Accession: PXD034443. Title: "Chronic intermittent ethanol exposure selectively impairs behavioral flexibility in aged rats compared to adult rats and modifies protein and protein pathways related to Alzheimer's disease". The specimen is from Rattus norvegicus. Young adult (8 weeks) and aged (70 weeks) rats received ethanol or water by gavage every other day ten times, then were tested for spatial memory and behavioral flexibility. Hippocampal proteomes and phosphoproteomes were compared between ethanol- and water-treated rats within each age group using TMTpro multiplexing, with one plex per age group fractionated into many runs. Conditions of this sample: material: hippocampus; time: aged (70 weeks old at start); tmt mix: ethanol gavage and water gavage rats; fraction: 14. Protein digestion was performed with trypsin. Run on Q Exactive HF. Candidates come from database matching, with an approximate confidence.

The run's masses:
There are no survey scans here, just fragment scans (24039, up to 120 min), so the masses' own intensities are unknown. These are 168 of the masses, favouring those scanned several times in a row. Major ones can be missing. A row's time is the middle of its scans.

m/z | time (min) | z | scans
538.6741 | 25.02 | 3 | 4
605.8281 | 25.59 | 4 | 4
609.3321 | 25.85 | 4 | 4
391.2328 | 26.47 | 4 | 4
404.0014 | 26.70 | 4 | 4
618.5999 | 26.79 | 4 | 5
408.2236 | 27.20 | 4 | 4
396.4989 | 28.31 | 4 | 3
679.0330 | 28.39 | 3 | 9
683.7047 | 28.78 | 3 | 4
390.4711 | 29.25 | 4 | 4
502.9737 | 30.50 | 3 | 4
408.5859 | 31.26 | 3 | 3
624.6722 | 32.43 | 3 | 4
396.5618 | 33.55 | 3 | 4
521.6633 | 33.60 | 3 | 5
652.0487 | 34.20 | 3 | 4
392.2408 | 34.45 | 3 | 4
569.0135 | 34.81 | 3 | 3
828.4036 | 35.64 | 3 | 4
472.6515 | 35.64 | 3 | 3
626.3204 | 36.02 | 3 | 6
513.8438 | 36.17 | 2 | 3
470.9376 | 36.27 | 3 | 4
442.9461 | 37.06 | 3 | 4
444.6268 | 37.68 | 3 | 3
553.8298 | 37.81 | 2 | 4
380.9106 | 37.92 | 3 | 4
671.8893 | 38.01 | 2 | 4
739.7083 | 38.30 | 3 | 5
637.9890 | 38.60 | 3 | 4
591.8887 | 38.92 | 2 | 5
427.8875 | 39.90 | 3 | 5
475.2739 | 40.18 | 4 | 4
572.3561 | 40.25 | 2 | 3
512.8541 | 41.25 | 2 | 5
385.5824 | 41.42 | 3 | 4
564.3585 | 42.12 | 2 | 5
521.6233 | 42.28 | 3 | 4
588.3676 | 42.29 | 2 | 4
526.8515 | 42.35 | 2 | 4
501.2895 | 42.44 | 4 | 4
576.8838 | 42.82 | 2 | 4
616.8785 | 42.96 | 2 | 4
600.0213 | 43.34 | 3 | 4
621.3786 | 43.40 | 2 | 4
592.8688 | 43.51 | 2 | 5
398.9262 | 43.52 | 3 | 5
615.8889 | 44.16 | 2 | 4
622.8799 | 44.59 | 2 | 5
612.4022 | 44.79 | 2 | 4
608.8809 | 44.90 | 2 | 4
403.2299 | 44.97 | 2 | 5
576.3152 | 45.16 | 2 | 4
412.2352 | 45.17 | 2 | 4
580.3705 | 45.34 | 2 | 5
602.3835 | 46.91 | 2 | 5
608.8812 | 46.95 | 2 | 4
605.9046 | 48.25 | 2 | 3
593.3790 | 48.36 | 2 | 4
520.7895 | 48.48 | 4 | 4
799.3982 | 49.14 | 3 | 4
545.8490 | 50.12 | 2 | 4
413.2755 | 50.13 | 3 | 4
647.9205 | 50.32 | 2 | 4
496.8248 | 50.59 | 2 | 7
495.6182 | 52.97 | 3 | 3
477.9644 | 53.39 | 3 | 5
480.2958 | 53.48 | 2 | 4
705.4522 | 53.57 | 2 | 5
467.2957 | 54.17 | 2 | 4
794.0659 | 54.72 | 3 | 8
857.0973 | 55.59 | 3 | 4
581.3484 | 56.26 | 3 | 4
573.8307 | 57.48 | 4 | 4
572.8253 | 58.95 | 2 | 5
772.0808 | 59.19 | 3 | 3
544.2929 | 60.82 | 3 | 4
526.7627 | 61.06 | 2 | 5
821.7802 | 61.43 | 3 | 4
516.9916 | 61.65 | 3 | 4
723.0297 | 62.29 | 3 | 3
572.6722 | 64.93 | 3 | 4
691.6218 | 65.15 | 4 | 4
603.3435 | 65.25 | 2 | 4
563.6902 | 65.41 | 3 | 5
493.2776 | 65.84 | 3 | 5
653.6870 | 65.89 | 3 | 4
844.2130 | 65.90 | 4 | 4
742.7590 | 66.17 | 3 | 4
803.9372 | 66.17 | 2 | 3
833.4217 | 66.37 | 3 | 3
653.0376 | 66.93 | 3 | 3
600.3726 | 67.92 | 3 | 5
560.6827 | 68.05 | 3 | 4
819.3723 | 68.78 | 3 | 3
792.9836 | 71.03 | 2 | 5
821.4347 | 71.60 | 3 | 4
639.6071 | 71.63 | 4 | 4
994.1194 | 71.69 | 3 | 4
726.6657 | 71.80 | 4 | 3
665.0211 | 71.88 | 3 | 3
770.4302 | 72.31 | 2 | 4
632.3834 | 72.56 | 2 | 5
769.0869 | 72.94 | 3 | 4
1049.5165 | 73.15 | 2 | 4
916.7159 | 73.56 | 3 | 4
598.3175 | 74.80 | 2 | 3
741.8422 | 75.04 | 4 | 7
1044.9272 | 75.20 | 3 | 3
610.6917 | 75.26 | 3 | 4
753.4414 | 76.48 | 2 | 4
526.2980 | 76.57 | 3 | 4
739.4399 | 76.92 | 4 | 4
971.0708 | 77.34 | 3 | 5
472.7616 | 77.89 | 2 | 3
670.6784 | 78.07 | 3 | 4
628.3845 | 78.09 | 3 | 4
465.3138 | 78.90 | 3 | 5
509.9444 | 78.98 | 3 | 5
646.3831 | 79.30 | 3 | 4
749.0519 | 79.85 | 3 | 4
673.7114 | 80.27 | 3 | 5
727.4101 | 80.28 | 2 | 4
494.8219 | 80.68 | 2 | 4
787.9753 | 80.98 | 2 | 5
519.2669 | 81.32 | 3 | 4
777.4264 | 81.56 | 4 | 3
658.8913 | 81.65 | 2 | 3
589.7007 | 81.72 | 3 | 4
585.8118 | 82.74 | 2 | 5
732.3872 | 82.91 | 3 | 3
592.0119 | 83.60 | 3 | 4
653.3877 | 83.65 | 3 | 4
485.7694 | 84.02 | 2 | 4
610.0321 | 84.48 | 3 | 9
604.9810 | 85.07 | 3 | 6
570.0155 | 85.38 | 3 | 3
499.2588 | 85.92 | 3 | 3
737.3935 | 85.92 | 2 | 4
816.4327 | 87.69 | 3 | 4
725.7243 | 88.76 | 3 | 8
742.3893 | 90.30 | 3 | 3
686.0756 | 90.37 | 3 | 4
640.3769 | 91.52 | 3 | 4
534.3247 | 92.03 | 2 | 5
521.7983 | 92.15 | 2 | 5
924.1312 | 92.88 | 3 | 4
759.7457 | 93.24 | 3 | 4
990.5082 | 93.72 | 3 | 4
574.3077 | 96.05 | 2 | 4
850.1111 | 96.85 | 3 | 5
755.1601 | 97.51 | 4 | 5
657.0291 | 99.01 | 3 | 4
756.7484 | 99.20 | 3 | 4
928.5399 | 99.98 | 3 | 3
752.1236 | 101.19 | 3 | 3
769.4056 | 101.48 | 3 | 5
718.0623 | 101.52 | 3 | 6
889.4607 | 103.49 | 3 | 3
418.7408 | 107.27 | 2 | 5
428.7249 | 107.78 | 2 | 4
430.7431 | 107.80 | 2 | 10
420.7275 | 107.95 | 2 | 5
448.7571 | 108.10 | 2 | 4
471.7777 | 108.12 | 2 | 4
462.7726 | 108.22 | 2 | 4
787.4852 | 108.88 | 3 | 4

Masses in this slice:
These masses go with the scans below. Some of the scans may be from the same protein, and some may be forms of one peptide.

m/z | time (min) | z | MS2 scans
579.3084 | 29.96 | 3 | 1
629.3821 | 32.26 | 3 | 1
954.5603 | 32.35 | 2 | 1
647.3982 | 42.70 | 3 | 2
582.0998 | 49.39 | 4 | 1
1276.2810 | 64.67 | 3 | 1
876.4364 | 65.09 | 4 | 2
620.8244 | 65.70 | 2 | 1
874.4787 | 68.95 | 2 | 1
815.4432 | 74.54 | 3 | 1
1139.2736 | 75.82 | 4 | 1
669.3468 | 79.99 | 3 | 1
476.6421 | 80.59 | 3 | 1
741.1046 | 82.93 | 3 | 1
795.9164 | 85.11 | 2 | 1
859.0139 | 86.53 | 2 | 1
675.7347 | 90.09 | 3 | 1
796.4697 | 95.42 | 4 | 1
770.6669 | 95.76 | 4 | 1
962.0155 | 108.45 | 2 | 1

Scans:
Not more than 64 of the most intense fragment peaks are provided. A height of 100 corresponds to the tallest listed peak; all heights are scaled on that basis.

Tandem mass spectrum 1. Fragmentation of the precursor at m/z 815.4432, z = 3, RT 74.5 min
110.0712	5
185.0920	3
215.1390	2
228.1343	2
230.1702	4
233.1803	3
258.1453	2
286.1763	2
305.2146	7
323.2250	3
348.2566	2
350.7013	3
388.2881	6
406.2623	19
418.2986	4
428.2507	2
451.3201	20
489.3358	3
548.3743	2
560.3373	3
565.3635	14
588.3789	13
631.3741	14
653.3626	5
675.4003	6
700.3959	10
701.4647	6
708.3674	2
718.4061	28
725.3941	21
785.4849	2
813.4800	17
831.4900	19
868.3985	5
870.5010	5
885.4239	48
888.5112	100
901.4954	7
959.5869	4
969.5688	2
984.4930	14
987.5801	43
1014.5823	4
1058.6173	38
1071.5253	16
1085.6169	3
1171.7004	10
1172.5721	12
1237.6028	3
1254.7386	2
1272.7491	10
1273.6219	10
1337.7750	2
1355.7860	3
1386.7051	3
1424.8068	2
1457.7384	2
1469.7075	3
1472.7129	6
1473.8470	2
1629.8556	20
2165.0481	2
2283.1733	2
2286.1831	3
Labelled peaks:
215.1390: int(LT)
228.1343: int(GVA)
258.1453: int(SLG)
286.1763: int(ALT)
305.2146: tag ion
406.2623: b1
451.3201: y1
560.3373: b3
565.3635: y2
631.3741: b4
700.3959: b5-H2O
708.3674: y3-NH3
718.4061: b5
725.3941: y3
813.4800: b6-H2O
831.4900: b6
868.3985: y4-NH3
870.5010: b7-H2O
885.4239: y4
888.5112: b7
959.5869: a8
969.5688: b8-H2O
984.4930: y5
987.5801: b8
1058.6173: b9
1071.5253: y6
1171.7004: b10
1172.5721: y7
1254.7386: b11-H2O
1272.7491: b11
1273.6219: y8
1355.7860: b12-H2O
1386.7051: y9
1457.7384: y10
Assignment: [TMTpro]-TPGASLGVALTTSVC[Carbamidomethyl]C[Carbamidomethyl]NK[TMTpro] [99%]
Source protein: Glutamate receptor-interacting protein 1 (Grip1, P97879)

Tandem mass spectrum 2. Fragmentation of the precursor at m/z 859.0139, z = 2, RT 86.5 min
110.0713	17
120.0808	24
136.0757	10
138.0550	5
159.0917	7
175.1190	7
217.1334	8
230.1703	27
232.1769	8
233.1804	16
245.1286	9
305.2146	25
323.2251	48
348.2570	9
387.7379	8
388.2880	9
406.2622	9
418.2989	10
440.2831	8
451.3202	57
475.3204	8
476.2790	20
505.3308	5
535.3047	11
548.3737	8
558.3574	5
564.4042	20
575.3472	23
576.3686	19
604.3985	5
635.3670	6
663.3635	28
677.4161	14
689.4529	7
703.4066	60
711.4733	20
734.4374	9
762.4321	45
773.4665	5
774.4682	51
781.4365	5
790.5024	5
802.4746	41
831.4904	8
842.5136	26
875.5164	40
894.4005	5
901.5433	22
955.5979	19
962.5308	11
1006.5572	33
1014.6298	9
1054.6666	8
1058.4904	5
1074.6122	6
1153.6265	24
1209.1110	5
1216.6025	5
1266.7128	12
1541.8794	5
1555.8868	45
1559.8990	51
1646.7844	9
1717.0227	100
Labelled peaks:
120.0808: imm. F
305.2146: tag ion
406.2622: b1
451.3202: y1
535.3047: b2
564.4042: y2
635.3670: a3
663.3635: b3
711.4733: y3
734.4374: a4
762.4321: b4
842.5136: y4
875.5164: b5
955.5979: y5
1006.5572: b6
1054.6666: y6
1153.6265: b7
1266.7128: b8
1717.0227: precursor
Assignment: [TMTpro]-TEQVIMFLK[TMTpro] [99%]
Source protein: Protein phosphatase 6, regulatory subunit 2 (Ppp6r2, A0A0G2JV49)

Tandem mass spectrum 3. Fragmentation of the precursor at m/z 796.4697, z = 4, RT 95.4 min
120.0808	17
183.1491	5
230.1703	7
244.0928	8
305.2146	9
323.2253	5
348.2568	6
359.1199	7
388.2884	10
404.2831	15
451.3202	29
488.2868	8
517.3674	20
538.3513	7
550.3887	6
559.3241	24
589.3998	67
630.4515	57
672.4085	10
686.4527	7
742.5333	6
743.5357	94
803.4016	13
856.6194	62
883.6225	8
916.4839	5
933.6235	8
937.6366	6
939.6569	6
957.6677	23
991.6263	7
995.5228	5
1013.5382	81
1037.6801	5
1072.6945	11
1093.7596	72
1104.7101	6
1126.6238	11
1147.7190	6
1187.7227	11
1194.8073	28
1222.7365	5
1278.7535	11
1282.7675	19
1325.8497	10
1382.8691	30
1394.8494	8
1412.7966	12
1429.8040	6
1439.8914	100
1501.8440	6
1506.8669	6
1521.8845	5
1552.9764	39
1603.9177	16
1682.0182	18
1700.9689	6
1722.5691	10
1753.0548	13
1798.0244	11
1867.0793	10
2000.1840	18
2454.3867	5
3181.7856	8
Labelled peaks:
244.0928: int(DQ)
305.2146: tag ion
359.1199: int(DDQ)
404.2831: b1
451.3202: y1
517.3674: b2
589.3998: y5-NH3^2
630.4515: b3
743.5357: b4
856.6194: b5
883.6225: y2
939.6569: b6-H2O
957.6677: b6
1072.6945: b7
1093.7596: y4
1187.7227: b8
1194.8073: y5
1325.8497: y6
1382.8691: y7
1412.7966: b10-H2O
1439.8914: y8
1501.8440: b11
1552.9764: y9
1682.0182: y10
1753.0548: y11
Assignment: [TMTpro]-VLLLLTDDQDAELGGMTPLK[TMTpro]K[TMTpro] [99%]
Source protein: N-acetylglucosamine-6-sulfatase (Gns, Q32KJ5)

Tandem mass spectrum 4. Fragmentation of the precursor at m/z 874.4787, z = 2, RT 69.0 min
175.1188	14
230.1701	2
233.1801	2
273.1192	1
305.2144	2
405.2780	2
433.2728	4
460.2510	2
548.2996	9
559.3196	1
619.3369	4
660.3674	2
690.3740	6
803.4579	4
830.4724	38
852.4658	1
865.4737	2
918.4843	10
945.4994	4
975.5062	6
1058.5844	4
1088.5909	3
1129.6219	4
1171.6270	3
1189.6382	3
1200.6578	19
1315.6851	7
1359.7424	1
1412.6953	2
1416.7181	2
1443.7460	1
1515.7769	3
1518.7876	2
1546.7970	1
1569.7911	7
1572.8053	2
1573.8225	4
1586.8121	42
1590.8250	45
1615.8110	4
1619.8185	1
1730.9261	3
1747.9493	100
Labelled peaks:
175.1188: y1
273.1192: y2-NH3
305.2144: tag ion
405.2780: a1
433.2728: b1
460.2510: y4
548.2996: b2
559.3196: y5
619.3369: b3
660.3674: y6
690.3740: b4
803.4579: b5
830.4724: y8
865.4737: precursor-H2O^2
918.4843: b6
945.4994: y9
975.5062: b7
1058.5844: y10
1088.5909: b8
1129.6219: y11
1171.6270: b9-H2O
1189.6382: b9
1200.6578: y12
1315.6851: y13
1359.7424: b11
1747.9493: precursor
Assignment: [TMTpro]-QDAALDGITVAVDR [99%]
Source protein: Synaptosomal-associated protein 47 (Snap47, Q6P6S0)

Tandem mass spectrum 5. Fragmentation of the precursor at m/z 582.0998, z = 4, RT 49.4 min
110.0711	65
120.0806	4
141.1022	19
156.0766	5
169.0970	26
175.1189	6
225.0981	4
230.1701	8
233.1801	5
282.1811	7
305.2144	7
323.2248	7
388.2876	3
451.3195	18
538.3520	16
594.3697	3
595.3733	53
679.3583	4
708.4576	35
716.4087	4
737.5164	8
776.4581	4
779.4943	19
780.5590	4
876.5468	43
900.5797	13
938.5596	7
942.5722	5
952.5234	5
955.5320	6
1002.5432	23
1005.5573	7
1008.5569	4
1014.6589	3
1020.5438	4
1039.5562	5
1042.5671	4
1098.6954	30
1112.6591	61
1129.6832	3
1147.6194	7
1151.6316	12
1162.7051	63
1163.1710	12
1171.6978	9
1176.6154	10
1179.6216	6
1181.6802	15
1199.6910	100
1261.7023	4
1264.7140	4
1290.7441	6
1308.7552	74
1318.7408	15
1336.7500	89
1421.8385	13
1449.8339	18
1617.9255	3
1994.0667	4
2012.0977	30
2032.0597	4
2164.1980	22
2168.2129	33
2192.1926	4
Labelled peaks:
110.0711: imm. H
141.1022: int(PA-CO)
169.0970: int(PA)
225.0981: int(SH)
282.1811: int(LPA)
305.2144: tag ion
451.3195: y1
538.3520: y2
595.3733: y3
708.4576: y4
716.4087: b7-H2O^2
737.5164: b1
779.4943: y5
876.5468: y6
900.5797: b2
1112.6591: b4
1171.6978: a5
1181.6802: b5-H2O
1199.6910: b5
1308.7552: a6
1318.7408: b6-H2O
1336.7500: b6
1421.8385: a7
1449.8339: b7
1617.9255: b9
Assignment: [TMTpro]-K[TMTpro]YPDSHLPALGSK[TMTpro] [99%]
Source protein: Enhancer trap locus 4 (Etl4, A0A8I6GEH8)

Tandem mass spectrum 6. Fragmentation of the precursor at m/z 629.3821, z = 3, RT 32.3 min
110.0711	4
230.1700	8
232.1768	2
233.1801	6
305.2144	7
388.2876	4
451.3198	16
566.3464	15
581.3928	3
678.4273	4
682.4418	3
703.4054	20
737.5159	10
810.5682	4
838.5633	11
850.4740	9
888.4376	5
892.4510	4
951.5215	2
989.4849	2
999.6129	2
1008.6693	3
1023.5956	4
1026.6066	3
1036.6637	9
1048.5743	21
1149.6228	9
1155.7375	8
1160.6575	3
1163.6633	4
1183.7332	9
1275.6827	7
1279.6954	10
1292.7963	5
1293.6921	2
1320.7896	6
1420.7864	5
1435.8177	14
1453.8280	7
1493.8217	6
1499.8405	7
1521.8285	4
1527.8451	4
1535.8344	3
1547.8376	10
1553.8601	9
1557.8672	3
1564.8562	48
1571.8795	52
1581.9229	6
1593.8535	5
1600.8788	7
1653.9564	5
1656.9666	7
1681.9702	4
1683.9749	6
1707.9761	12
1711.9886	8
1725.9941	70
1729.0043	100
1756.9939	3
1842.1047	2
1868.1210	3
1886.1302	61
Labelled peaks:
110.0711: imm. H
305.2144: tag ion
451.3198: y1
566.3464: y2
703.4054: y3
737.5159: b1
810.5682: a2
838.5633: b2
850.4740: y4
951.5215: y5
1008.6693: a4
1036.6637: b4
1048.5743: y6
1149.6228: y7
1155.7375: a5
1183.7332: b5
1292.7963: a6
1320.7896: b6
1435.8177: b7
1886.1302: precursor
Assignment: [TMTpro]-K[TMTpro]TPTFHDK[TMTpro] [99%]
Source protein: Cytochrome c oxidase subunit 7B, mitochondrial (Cox7b, P80431)

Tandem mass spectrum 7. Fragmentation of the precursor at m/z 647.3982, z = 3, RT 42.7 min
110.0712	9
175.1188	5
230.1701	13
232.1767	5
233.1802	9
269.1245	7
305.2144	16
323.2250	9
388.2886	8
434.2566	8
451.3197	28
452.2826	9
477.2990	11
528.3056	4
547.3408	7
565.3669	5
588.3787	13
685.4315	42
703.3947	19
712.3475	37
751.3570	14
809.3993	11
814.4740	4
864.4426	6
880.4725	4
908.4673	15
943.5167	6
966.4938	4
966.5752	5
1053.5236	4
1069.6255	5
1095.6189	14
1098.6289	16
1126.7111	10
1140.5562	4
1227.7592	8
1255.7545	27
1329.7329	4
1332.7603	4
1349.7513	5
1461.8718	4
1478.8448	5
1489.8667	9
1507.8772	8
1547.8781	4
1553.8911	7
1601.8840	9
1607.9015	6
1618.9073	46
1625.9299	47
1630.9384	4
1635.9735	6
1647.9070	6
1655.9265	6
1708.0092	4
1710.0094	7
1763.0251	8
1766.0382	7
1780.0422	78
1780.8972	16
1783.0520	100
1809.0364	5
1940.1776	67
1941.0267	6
Labelled peaks:
110.0712: imm. H
305.2144: tag ion
451.3197: y1
452.2826: b1
565.3669: b2
588.3787: y2
685.4315: y3
814.4740: y4
943.5167: y5
1126.7111: b4
1227.7592: a5
1255.7545: b5
1461.8718: a7
1489.8667: b7
1940.1776: precursor
Assignment: [TMTpro]-FLK[TMTpro]EEPHK[TMTpro] [99%]
Source protein: Enhancer trap locus 4 (Etl4, A0A8I6GEH8)

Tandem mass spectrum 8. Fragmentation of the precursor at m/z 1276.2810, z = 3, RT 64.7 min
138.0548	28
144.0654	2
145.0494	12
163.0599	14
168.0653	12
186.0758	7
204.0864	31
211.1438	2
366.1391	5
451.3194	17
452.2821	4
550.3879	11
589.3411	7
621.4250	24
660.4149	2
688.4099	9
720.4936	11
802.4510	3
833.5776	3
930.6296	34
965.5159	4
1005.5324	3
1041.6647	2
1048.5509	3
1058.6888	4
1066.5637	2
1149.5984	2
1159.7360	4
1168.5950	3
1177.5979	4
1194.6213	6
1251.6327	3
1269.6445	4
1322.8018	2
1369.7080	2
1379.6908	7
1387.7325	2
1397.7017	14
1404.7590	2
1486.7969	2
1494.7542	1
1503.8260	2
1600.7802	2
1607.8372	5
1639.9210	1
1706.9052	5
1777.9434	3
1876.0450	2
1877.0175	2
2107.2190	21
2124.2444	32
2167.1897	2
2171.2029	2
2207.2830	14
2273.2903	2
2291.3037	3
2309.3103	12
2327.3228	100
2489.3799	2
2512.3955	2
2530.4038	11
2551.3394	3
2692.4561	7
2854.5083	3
Labelled peaks:
138.0548: HexNAc fragment oxonium
144.0654: HexNAc fragment oxonium
168.0653: HexNAc-2H2O oxonium
186.0758: HexNAc-H2O oxonium
204.0864: HexNAc oxonium
211.1438: int(PL)
366.1391: HexHexNAc oxonium
451.3194: y1
452.2821: b1
550.3879: y2
589.3411: b2
621.4250: y3
660.4149: a3
688.4099: b3
720.4936: y4
802.4510: b4
833.5776: y5
930.6296: y6
965.5159: b5
1041.6647: y7-NH3
1048.5509: b6-H2O
1058.6888: y7
1066.5637: b6
1159.7360: y8
1177.5979: b7-NH3
1194.6213: b7
1322.8018: y9
1387.7325: b9-NH3
1404.7590: b9
1486.7969: b10-NH3
1503.8260: b10
2124.2444: Y0
2327.3228: Y1
2530.4038: Y2
2692.4561: Y3
2854.5083: Y4
Assignment: [TMTpro]-FHVN[Glycan:HexNAc2Hex8]YTQPLVAVK[TMTpro] [90%]
Source protein: Sodium/potassium-transporting ATPase subunit beta-2 (Atp1b2, P13638)

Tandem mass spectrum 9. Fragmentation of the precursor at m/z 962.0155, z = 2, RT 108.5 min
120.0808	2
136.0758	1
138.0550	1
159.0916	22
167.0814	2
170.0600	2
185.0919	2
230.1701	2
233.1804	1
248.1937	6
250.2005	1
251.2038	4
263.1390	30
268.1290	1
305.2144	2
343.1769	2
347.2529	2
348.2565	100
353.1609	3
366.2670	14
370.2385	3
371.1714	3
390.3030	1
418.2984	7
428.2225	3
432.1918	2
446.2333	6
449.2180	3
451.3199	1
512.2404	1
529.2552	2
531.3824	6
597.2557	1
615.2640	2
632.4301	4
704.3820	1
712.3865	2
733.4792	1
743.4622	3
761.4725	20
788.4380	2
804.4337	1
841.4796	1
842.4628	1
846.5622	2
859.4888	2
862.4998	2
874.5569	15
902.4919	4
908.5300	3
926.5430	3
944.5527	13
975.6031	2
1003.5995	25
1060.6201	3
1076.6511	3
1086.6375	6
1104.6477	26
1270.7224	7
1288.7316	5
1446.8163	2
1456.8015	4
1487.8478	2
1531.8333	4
Labelled peaks:
120.0808: imm. F
159.0916: imm. W
167.0814: int(PS-H2O)
185.0919: int(PS)
263.1390: y2
305.2144: tag ion
353.1609: int(PSW-H2O)
371.1714: int(PSW)
390.3030: a1
418.2984: b1
449.2180: y3
531.3824: b2
632.4301: b3
733.4792: a4
743.4622: b4-H2O
761.4725: b4
846.5622: a5
874.5569: b5
975.6031: a6
1003.5995: b6
1076.6511: a7
1086.6375: b7-H2O
1104.6477: b7
1270.7224: b9-H2O
1288.7316: b9
1456.8015: b10-H2O
Assignment: [TMTpro]-LLTELETPSWWPF [99%]
Source protein: Synaptosomal-associated protein 47 (Snap47, Q6P6S0)

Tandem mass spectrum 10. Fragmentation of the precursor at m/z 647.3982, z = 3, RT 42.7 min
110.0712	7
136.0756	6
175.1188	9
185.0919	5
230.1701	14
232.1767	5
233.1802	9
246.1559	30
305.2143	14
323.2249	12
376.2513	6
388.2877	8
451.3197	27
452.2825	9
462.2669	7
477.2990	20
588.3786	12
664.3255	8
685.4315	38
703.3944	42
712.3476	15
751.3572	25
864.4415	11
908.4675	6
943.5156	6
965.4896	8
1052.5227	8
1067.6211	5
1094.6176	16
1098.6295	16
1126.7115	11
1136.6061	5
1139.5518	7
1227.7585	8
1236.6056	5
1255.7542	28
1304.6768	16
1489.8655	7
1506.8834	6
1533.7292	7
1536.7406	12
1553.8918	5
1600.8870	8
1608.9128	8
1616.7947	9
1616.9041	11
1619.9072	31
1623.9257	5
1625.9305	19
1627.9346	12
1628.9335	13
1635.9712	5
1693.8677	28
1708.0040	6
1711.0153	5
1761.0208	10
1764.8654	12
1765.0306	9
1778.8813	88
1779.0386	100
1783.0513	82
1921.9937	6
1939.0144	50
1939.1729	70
Same precursor as scan 7 and at about the same time. The peaks in common include that scan's b1, b4, b5, b7, y1, y2, y3 and y5.
Labelled peaks:
110.0712: imm. H
305.2143: tag ion
451.3197: y1
452.2825: b1
588.3786: y2
685.4315: y3
943.5156: y5
1126.7115: b4
1227.7585: a5
1255.7542: b5
1489.8655: b7
Assignment: [TMTpro]-FLK[TMTpro]EEPHK[TMTpro] [90%]
Source protein: Enhancer trap locus 4 (Etl4, A0A8I6GEH8)

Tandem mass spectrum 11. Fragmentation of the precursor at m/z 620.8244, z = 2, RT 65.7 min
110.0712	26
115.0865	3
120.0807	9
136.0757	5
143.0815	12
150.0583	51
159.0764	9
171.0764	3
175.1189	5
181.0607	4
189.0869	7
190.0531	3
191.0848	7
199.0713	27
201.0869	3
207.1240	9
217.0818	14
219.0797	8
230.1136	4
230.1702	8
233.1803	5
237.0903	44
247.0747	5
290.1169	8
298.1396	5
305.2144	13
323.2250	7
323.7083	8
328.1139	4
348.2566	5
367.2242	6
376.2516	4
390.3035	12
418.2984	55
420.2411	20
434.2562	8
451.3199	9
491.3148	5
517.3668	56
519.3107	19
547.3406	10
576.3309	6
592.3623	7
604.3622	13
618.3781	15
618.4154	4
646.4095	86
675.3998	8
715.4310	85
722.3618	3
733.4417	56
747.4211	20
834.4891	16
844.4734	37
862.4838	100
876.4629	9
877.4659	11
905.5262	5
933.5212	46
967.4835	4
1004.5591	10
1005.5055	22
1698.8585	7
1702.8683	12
Labelled peaks:
115.0865: int(AA-CO)
143.0815: int(AA)
150.0583: y1
159.0764: int(AS)
189.0869: int(ES-CO)
199.0713: int(ES-H2O)
201.0869: int(EA)
217.0818: int(ES)
219.0797: y2-H2O
230.1136: int(AAS)
237.0903: y2
290.1169: y3-H2O
305.2144: tag ion
390.3035: a1
418.2984: b1
517.3668: b2
618.4154: a3
646.4095: b3
715.4310: b4-H2O
733.4417: b4
834.4891: a5
844.4734: b5-H2O
862.4838: b5
905.5262: a6
933.5212: b6
1004.5591: b7
Assignment: [TMTpro]-IVESEAASM [99%]
Source protein: 26S proteasome non-ATPase regulatory subunit 10 (Psmd10, A0A8I5ZXW8)

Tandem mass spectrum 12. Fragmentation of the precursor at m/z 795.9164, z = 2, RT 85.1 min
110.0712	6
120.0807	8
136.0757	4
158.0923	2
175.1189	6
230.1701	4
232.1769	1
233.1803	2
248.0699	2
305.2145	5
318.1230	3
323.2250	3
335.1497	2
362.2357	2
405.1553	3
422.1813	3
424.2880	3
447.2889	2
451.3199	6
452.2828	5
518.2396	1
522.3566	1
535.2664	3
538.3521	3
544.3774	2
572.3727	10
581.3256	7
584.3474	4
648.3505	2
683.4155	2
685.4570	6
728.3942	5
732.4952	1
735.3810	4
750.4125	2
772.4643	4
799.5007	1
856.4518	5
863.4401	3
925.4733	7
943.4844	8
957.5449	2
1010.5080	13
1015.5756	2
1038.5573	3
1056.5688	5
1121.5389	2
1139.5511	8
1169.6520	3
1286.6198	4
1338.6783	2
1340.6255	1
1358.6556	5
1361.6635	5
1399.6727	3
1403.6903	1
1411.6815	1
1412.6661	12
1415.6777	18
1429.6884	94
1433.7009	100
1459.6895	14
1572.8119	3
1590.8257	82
Labelled peaks:
120.0807: imm. F
158.0923: y1-NH3
175.1189: y1
305.2145: tag ion
318.1230: y2-NH3
335.1497: y2
405.1553: y3-NH3
422.1813: y3
424.2880: a1
452.2828: b1
518.2396: y4-NH3
535.2664: y4
581.3256: b2
648.3505: y5
728.3942: b3
735.3810: y6
856.4518: b4
863.4401: y7
925.4733: b5-H2O
943.4844: b5
1010.5080: y8
1038.5573: b6-H2O
1056.5688: b6
1121.5389: y9-H2O
1139.5511: y9
1169.6520: b7
1590.8257: precursor
Assignment: [TMTpro]-FEFQSLLSC[Carbamidomethyl]R [99%]
Source protein: Polyisoprenoid diphosphate/phosphate phosphohydrolase PLPP6 (Plpp6, Q66H88)

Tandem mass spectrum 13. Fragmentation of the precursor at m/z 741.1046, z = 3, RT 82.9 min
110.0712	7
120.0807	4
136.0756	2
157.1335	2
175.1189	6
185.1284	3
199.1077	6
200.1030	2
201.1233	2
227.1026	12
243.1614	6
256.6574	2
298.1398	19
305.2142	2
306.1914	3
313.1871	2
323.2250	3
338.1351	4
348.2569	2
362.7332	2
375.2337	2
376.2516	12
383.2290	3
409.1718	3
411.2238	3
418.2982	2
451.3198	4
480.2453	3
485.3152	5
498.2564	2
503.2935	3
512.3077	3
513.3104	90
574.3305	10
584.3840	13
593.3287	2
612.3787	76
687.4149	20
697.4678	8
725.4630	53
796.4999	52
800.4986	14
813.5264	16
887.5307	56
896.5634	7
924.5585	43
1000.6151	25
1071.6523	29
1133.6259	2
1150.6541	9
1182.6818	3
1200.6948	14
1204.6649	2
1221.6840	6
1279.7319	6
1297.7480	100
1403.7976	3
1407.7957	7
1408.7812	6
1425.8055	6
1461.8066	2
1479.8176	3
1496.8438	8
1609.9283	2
Labelled peaks:
110.0712: imm. H
157.1335: int(LA-CO)
175.1189: y1
185.1284: int(LA)
199.1077: int(PE-CO)
200.1030: int(AQ)
201.1233: int(IS)
227.1026: int(PE)
298.1398: int(PEA)
305.2142: tag ion
313.1871: int(LAQ)
348.2569: a1
375.2337: y3
376.2516: b1
411.2238: int(PEAI)
485.3152: a2
498.2564: int(PEAIS)
503.2935: y4
513.3104: b2
574.3305: y5
584.3840: a3
612.3787: b3
687.4149: y6
697.4678: a4
725.4630: b4
796.4999: b5
800.4986: y7
887.5307: y8
896.5634: a6
924.5585: b6
1000.6151: y9
1071.6523: y10
1133.6259: b8-NH3
1150.6541: b8
1182.6818: y11-H2O
1200.6948: y11
1204.6649: b9-NH3
1221.6840: b9
1279.7319: y12-H2O
1297.7480: y12
1403.7976: b11-H2O
1407.7957: y13-H2O
1408.7812: y13-NH3
1425.8055: y13
1479.8176: y14-NH3
1496.8438: y14
1609.9283: y15
Assignment: [TMTpro]-AHVLAQPEAISIIAQSLR [99%]
Source protein: Dishevelled associated activator of morphogenesis 2 (Daam2, A0A0G2K988)

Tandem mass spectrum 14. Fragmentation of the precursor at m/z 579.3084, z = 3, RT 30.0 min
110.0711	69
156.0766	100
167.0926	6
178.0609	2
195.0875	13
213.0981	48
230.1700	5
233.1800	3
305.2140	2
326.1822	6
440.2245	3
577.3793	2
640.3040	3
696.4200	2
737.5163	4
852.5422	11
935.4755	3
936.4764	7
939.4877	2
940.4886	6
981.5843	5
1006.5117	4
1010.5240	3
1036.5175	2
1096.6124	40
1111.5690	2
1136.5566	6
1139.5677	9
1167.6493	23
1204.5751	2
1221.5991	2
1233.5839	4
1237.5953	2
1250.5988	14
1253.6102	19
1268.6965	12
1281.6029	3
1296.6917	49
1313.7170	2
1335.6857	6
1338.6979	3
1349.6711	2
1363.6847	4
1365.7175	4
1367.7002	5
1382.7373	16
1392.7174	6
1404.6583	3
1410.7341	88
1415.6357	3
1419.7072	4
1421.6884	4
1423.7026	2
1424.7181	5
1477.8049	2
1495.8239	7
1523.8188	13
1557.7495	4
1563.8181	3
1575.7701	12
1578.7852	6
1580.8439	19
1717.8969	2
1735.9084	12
Labelled peaks:
110.0711: imm. H
156.0766: y1
195.0875: y2-H2O
213.0981: y2
305.2140: tag ion
326.1822: y3
440.2245: y4
640.3040: y6
737.5163: b1
852.5422: b2
981.5843: b3
1096.6124: b4
1167.6493: b5
1268.6965: a6
1296.6917: b6
1382.7373: a7
1392.7174: b7-H2O
1410.7341: b7
1495.8239: a8
1523.8188: b8
1563.8181: b9-NH3
1580.8439: b9
1735.9084: precursor
Assignment: [TMTpro]-K[TMTpro]DEDAENLGH [99%]
Source protein: Sodium/potassium-transporting ATPase subunit beta-2 (Atp1b2, P13638)

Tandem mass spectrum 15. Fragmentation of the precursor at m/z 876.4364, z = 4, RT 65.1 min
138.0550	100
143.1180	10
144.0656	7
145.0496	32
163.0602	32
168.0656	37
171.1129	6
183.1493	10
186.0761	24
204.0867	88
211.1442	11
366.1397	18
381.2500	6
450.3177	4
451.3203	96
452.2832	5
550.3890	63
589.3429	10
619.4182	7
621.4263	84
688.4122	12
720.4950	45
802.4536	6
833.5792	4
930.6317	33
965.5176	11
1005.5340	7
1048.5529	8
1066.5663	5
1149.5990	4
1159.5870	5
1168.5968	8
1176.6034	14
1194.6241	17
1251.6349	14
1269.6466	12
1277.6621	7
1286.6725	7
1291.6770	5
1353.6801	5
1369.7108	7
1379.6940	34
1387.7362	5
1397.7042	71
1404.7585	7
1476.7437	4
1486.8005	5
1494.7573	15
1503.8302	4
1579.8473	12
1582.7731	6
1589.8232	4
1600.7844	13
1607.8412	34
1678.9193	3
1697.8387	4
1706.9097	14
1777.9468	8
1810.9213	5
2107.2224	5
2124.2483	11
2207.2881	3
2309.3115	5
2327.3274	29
Labelled peaks:
138.0550: HexNAc fragment oxonium
143.1180: int(VA-CO)
144.0656: HexNAc fragment oxonium
168.0656: HexNAc-2H2O oxonium
171.1129: int(VA)
183.1493: int(PL-CO)
186.0761: HexNAc-H2O oxonium
204.0867: HexNAc oxonium
211.1442: int(PL)
366.1397: HexHexNAc oxonium
381.2500: int(PLVA)
451.3203: y1
452.2832: b1
550.3890: y2
589.3429: b2
621.4263: y3
688.4122: b3
720.4950: y4
802.4536: b4
833.5792: y5
930.6317: y6
965.5176: b5
1048.5529: b6-H2O
1066.5663: b6
1176.6034: b7-H2O
1194.6241: b7
1291.6770: b8
1387.7362: b9-NH3
1404.7585: b9
1486.8005: b10-NH3
1503.8302: b10
2124.2483: Y0
2327.3274: Y1
Assignment: [TMTpro]-FHVN[Glycan:HexNAc2Hex6]YTQPLVAVK[TMTpro] [90%]
Source protein: Sodium/potassium-transporting ATPase subunit beta-2 (Atp1b2, P13638)

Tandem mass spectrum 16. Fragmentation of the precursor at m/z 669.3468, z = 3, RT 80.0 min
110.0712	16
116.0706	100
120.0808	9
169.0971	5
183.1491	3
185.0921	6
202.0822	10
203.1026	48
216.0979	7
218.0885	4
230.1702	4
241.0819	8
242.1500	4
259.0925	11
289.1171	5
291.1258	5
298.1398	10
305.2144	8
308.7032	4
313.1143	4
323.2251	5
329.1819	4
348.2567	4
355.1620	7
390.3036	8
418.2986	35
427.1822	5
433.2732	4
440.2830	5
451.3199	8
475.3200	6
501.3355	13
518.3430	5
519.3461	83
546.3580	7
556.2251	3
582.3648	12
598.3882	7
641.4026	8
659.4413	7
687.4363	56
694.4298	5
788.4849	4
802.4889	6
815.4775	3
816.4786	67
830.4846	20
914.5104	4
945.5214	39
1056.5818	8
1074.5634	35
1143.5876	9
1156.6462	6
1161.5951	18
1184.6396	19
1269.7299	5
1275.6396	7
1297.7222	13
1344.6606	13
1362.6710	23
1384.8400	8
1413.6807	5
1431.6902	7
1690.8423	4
Labelled peaks:
116.0706: y1
169.0971: int(PA)
185.0921: y2-H2O
202.0822: int(SN)
203.1026: y2
216.0979: int(SQ)
241.0819: int(EE-H2O)
242.1500: int(QL)
259.0925: int(EE)
298.1398: int(PAE)
305.2144: tag ion
329.1819: int(SQL)
390.3036: a1
418.2986: b1
427.1822: int(PAEE)
501.3355: b2-H2O
519.3461: b2
556.2251: int(PAEEE)
598.3882: b3-H2O
659.4413: a4
687.4363: b4
788.4849: a5
816.4786: b5
945.5214: b6
1074.5634: b7
1143.5876: b8-H2O
1161.5951: b8
1275.6396: b9
1344.6606: b10-H2O
1362.6710: b10
1431.6902: b11-H2O
1690.8423: b13
Assignment: [TMTpro]-LTPAEEESNSSQLLSP [99%]
Source protein: Metaxin (Mtx3, A0ABK0LPS2)

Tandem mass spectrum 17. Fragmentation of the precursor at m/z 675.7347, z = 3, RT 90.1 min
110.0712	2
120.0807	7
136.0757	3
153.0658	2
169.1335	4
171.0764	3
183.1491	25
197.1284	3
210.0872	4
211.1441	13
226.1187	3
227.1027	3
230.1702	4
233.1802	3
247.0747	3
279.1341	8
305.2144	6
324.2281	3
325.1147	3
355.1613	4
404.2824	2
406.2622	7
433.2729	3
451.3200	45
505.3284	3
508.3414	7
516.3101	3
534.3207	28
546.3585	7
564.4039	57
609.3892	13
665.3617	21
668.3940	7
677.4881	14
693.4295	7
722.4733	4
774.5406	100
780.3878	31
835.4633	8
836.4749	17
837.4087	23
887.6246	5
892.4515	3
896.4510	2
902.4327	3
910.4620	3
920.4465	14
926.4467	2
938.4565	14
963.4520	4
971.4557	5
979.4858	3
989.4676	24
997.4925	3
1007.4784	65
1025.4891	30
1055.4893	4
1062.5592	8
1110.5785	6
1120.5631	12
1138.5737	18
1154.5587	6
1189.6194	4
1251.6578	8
Labelled peaks:
183.1491: int(LP-CO)
211.1441: int(LP)
247.0747: int(MD)
305.2144: tag ion
324.2281: int(LLP)
406.2622: b1
451.3200: y1
516.3101: b2-H2O
534.3207: b2
564.4039: y2
665.3617: b3
677.4881: y3
774.5406: y4
780.3878: b4
837.4087: b5
887.6246: y5
910.4620: a6
920.4465: b6-H2O
938.4565: b6
997.4925: a7
1007.4784: b7-H2O
1025.4891: b7
1110.5785: a8
1120.5631: b8-H2O
1138.5737: b8
1251.6578: b9
Assignment: [TMTpro]-TQMDGTSLLPILK[TMTpro] [99%]
Source protein: N-acetylglucosamine-6-sulfatase (Gns, Q32KJ5)

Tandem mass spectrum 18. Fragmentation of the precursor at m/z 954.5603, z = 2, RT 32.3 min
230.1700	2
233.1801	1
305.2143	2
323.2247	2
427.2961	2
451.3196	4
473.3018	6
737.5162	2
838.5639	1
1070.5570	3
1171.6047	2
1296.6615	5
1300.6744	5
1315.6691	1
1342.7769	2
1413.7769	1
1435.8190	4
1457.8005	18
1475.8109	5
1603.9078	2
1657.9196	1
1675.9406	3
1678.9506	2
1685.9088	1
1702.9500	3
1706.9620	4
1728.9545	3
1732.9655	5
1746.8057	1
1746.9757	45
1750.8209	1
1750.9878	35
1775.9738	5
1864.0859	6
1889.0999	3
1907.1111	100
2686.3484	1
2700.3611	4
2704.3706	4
Labelled peaks:
305.2143: tag ion
451.3196: y1
737.5162: b1
838.5639: b2
1070.5570: y6
1171.6047: y7
1457.8005: b7
Assignment: [TMTpro]-K[TMTpro]TPTFHDK[TMTpro] with a sodium ion in place of a proton (+21.982 Da) (unlocalised) [40%]
Source protein: Cytochrome c oxidase subunit 7B, mitochondrial (Cox7b, P80431), if the peptide is right

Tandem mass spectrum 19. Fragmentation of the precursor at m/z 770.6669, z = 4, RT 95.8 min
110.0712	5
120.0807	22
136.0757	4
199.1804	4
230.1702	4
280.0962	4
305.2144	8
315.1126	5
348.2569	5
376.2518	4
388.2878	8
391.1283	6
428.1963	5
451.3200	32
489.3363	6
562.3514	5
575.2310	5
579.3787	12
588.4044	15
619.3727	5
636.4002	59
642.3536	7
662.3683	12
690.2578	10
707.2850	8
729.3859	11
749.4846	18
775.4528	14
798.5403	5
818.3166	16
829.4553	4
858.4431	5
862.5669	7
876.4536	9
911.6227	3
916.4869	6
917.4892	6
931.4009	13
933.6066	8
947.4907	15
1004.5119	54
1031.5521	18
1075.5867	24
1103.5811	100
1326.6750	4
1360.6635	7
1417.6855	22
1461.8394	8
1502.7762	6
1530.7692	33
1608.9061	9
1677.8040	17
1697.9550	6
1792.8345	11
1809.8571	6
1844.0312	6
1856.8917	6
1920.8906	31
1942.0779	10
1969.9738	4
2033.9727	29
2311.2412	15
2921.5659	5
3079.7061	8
Labelled peaks:
110.0712: imm. H
120.0807: imm. F
305.2144: tag ion
315.1126: int(PC[Carbamidomethyl]G)
348.2569: a1
376.2518: b1
391.1283: int(M[Oxidation]DQ)
428.1963: int(PC[Carbamidomethyl]GI)
451.3200: y1
562.3514: y2-NH3
575.2310: int(PC[Carbamidomethyl]GIM[Oxidation])
579.3787: y2
619.3727: y3-NH3
636.4002: y3
642.3536: b3
690.2578: int(PC[Carbamidomethyl]GIM[Oxidation]D)
729.3859: b4
749.4846: y4
775.4528: y11^2
858.4431: b5-H2O
862.5669: y5
876.4536: b5
933.6066: y6
947.4907: b6
1004.5119: b7
1075.5867: a8
1103.5811: b8
1360.6635: b10
1417.6855: b11
1502.7762: a12
1530.7692: b12
1677.8040: b13
1792.8345: b14
1856.8917: b15-CH4SO
1920.8906: b15
1969.9738: b16-CH4SO
2033.9727: b16
Assignment: [TMTpro]-AEHSFAGVPC[Carbamidomethyl]GIM[Oxidation]DQLIALLGQK[TMTpro] [99%]
Source protein: Galactokinase (Galk1, A0A8I6ARU6)

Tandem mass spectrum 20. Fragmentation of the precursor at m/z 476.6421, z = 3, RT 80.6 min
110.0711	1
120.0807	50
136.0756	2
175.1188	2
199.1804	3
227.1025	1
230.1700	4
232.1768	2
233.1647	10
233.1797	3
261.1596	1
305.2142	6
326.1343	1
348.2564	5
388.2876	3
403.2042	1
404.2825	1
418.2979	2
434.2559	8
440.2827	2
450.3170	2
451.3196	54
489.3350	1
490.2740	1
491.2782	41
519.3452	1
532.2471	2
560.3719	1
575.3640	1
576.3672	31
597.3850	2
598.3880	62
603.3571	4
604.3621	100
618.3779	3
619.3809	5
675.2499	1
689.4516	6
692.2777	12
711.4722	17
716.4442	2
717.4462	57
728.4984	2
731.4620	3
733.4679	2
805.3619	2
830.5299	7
Labelled peaks:
120.0807: imm. F
233.1647: int(LF-CO)
261.1596: int(LF)
305.2142: tag ion
434.2559: b1
451.3196: y1
491.2782: b2
576.3672: a3
598.3880: y2
604.3621: b3
689.4516: a4
711.4722: y3
717.4462: b4
830.5299: b5
Assignment: [TMTpro]-EGIILFK[TMTpro] [99%]
Source protein: Lupus La protein homolog (Ssb, P38656)

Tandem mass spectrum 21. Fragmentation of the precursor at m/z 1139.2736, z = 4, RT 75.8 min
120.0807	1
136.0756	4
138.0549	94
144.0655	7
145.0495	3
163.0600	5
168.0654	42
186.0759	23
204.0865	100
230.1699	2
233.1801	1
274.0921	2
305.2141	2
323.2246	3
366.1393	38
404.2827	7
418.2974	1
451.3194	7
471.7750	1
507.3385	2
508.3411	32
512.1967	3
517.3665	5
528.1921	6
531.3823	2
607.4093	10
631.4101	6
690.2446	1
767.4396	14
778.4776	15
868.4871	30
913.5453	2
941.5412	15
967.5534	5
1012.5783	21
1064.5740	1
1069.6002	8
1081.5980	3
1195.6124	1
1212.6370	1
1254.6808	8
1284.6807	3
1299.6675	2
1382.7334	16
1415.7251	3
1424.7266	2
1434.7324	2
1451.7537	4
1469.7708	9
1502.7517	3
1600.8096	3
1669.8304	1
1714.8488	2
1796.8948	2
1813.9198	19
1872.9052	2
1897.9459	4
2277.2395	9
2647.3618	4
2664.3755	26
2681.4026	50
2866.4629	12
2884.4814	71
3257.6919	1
Labelled peaks:
120.0807: imm. F
136.0756: imm. Y
138.0549: HexNAc fragment oxonium
144.0655: HexNAc fragment oxonium
168.0654: HexNAc-2H2O oxonium
186.0759: HexNAc-H2O oxonium
204.0865: HexNAc oxonium
274.0921: NeuAc-H2O oxonium
305.2141: tag ion
366.1393: HexHexNAc oxonium
404.2827: b1
451.3194: y1
508.3411: y2
517.3665: b2
528.1921: Hex2HexNAc oxonium
607.4093: y3
631.4101: b3
767.4396: y4
778.4776: b4
868.4871: y5
913.5453: a5
941.5412: b5
967.5534: y6
1012.5783: b6
1064.5740: y7-NH3
1069.6002: b7
1081.5980: y7
1195.6124: y8-NH3
1212.6370: y8
1254.6808: b9
1299.6675: y9
1382.7334: b10
1451.7537: b11-H2O
1469.7708: b11
1600.8096: b12
1669.8304: y13
1714.8488: b13
1796.8948: b14-NH3
1813.9198: b14
1897.9459: b15-NH3
2681.4026: Y0
2884.4814: Y1
Assignment: [TMTpro]-VINFYAGANQSMNVTC[Carbamidomethyl]VGK[TMTpro] carrying about 1873 Da of N-glycan of unsettled composition [90%]
Source protein: Sodium/potassium-transporting ATPase subunit beta-2 (Atp1b2, P13638)

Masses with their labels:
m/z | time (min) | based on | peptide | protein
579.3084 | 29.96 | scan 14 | [TMTpro]-K[TMTpro]DEDAENLGH | Atp1b2
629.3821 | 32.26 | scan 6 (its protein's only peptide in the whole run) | [TMTpro]-K[TMTpro]TPTFHDK[TMTpro] | Cox7b (rests on one peptide)
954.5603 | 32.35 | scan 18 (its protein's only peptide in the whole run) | [TMTpro]-K[TMTpro]TPTFHDK[TMTpro] and a sodium ion in place of a proton (+21.982 Da), position not fixed by the fragments (only a guess) | Cox7b, if the peptide is right (rests on one peptide)
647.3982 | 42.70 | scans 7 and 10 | [TMTpro]-FLK[TMTpro]EEPHK[TMTpro] | Etl4
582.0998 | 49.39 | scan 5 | [TMTpro]-K[TMTpro]YPDSHLPALGSK[TMTpro] | Etl4
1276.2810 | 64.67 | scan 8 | [TMTpro]-FHVN[Glycan:HexNAc2Hex8]YTQPLVAVK[TMTpro] | Atp1b2
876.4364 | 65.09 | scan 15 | [TMTpro]-FHVN[Glycan:HexNAc2Hex6]YTQPLVAVK[TMTpro] | Atp1b2
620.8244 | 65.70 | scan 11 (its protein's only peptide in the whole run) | [TMTpro]-IVESEAASM | Psmd10 (rests on one peptide)
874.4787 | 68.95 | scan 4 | [TMTpro]-QDAALDGITVAVDR | Snap47
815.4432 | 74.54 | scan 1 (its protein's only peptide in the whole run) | [TMTpro]-TPGASLGVALTTSVC[Carbamidomethyl]C[Carbamidomethyl]NK[TMTpro] | Grip1 (rests on one peptide)
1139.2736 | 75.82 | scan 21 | [TMTpro]-VINFYAGANQSMNVTC[Carbamidomethyl]VGK[TMTpro] carrying about 1873 Da of N-glycan of unsettled composition | Atp1b2
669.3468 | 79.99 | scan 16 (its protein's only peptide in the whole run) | [TMTpro]-LTPAEEESNSSQLLSP | Mtx3 (rests on one peptide)
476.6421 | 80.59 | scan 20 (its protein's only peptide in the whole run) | [TMTpro]-EGIILFK[TMTpro] | Ssb (rests on one peptide)
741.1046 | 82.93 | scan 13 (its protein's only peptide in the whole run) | [TMTpro]-AHVLAQPEAISIIAQSLR | Daam2 (rests on one peptide)
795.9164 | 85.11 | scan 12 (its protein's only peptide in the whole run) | [TMTpro]-FEFQSLLSC[Carbamidomethyl]R | Plpp6 (rests on one peptide)
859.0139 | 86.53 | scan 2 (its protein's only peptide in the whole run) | [TMTpro]-TEQVIMFLK[TMTpro] | Ppp6r2 (rests on one peptide)
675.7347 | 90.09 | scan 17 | [TMTpro]-TQMDGTSLLPILK[TMTpro] | Gns
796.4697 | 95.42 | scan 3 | [TMTpro]-VLLLLTDDQDAELGGMTPLK[TMTpro]K[TMTpro] | Gns
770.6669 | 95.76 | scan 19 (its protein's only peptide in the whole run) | [TMTpro]-AEHSFAGVPC[Carbamidomethyl]GIM[Oxidation]DQLIALLGQK[TMTpro] | Galk1 (rests on one peptide)
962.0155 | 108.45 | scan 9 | [TMTpro]-LLTELETPSWWPF | Snap47

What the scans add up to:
- Scans 3 and 17: 2 peptides of N-acetylglucosamine-6-sulfatase (Gns, Q32KJ5). These scans cover residues 41-61 and 381-393 of its 544 residues.
- Scans 4 and 9: 2 peptides of Synaptosomal-associated protein 47 (Snap47, Q6P6S0). These scans cover residues 167-179 and 390-403 of its 419 residues.
- Scans 5, 7 and 10: 2 peptides of Enhancer trap locus 4 (Etl4, A0A8I6GEH8). These scans cover residues 509-521 and 844-851 of its 1992 residues.
- Scans 8, 14, 15 and 21: 3 peptides of Sodium/potassium-transporting ATPase subunit beta-2 (Atp1b2, P13638). These scans cover residues 185-213 and 235-247 of its 290 residues.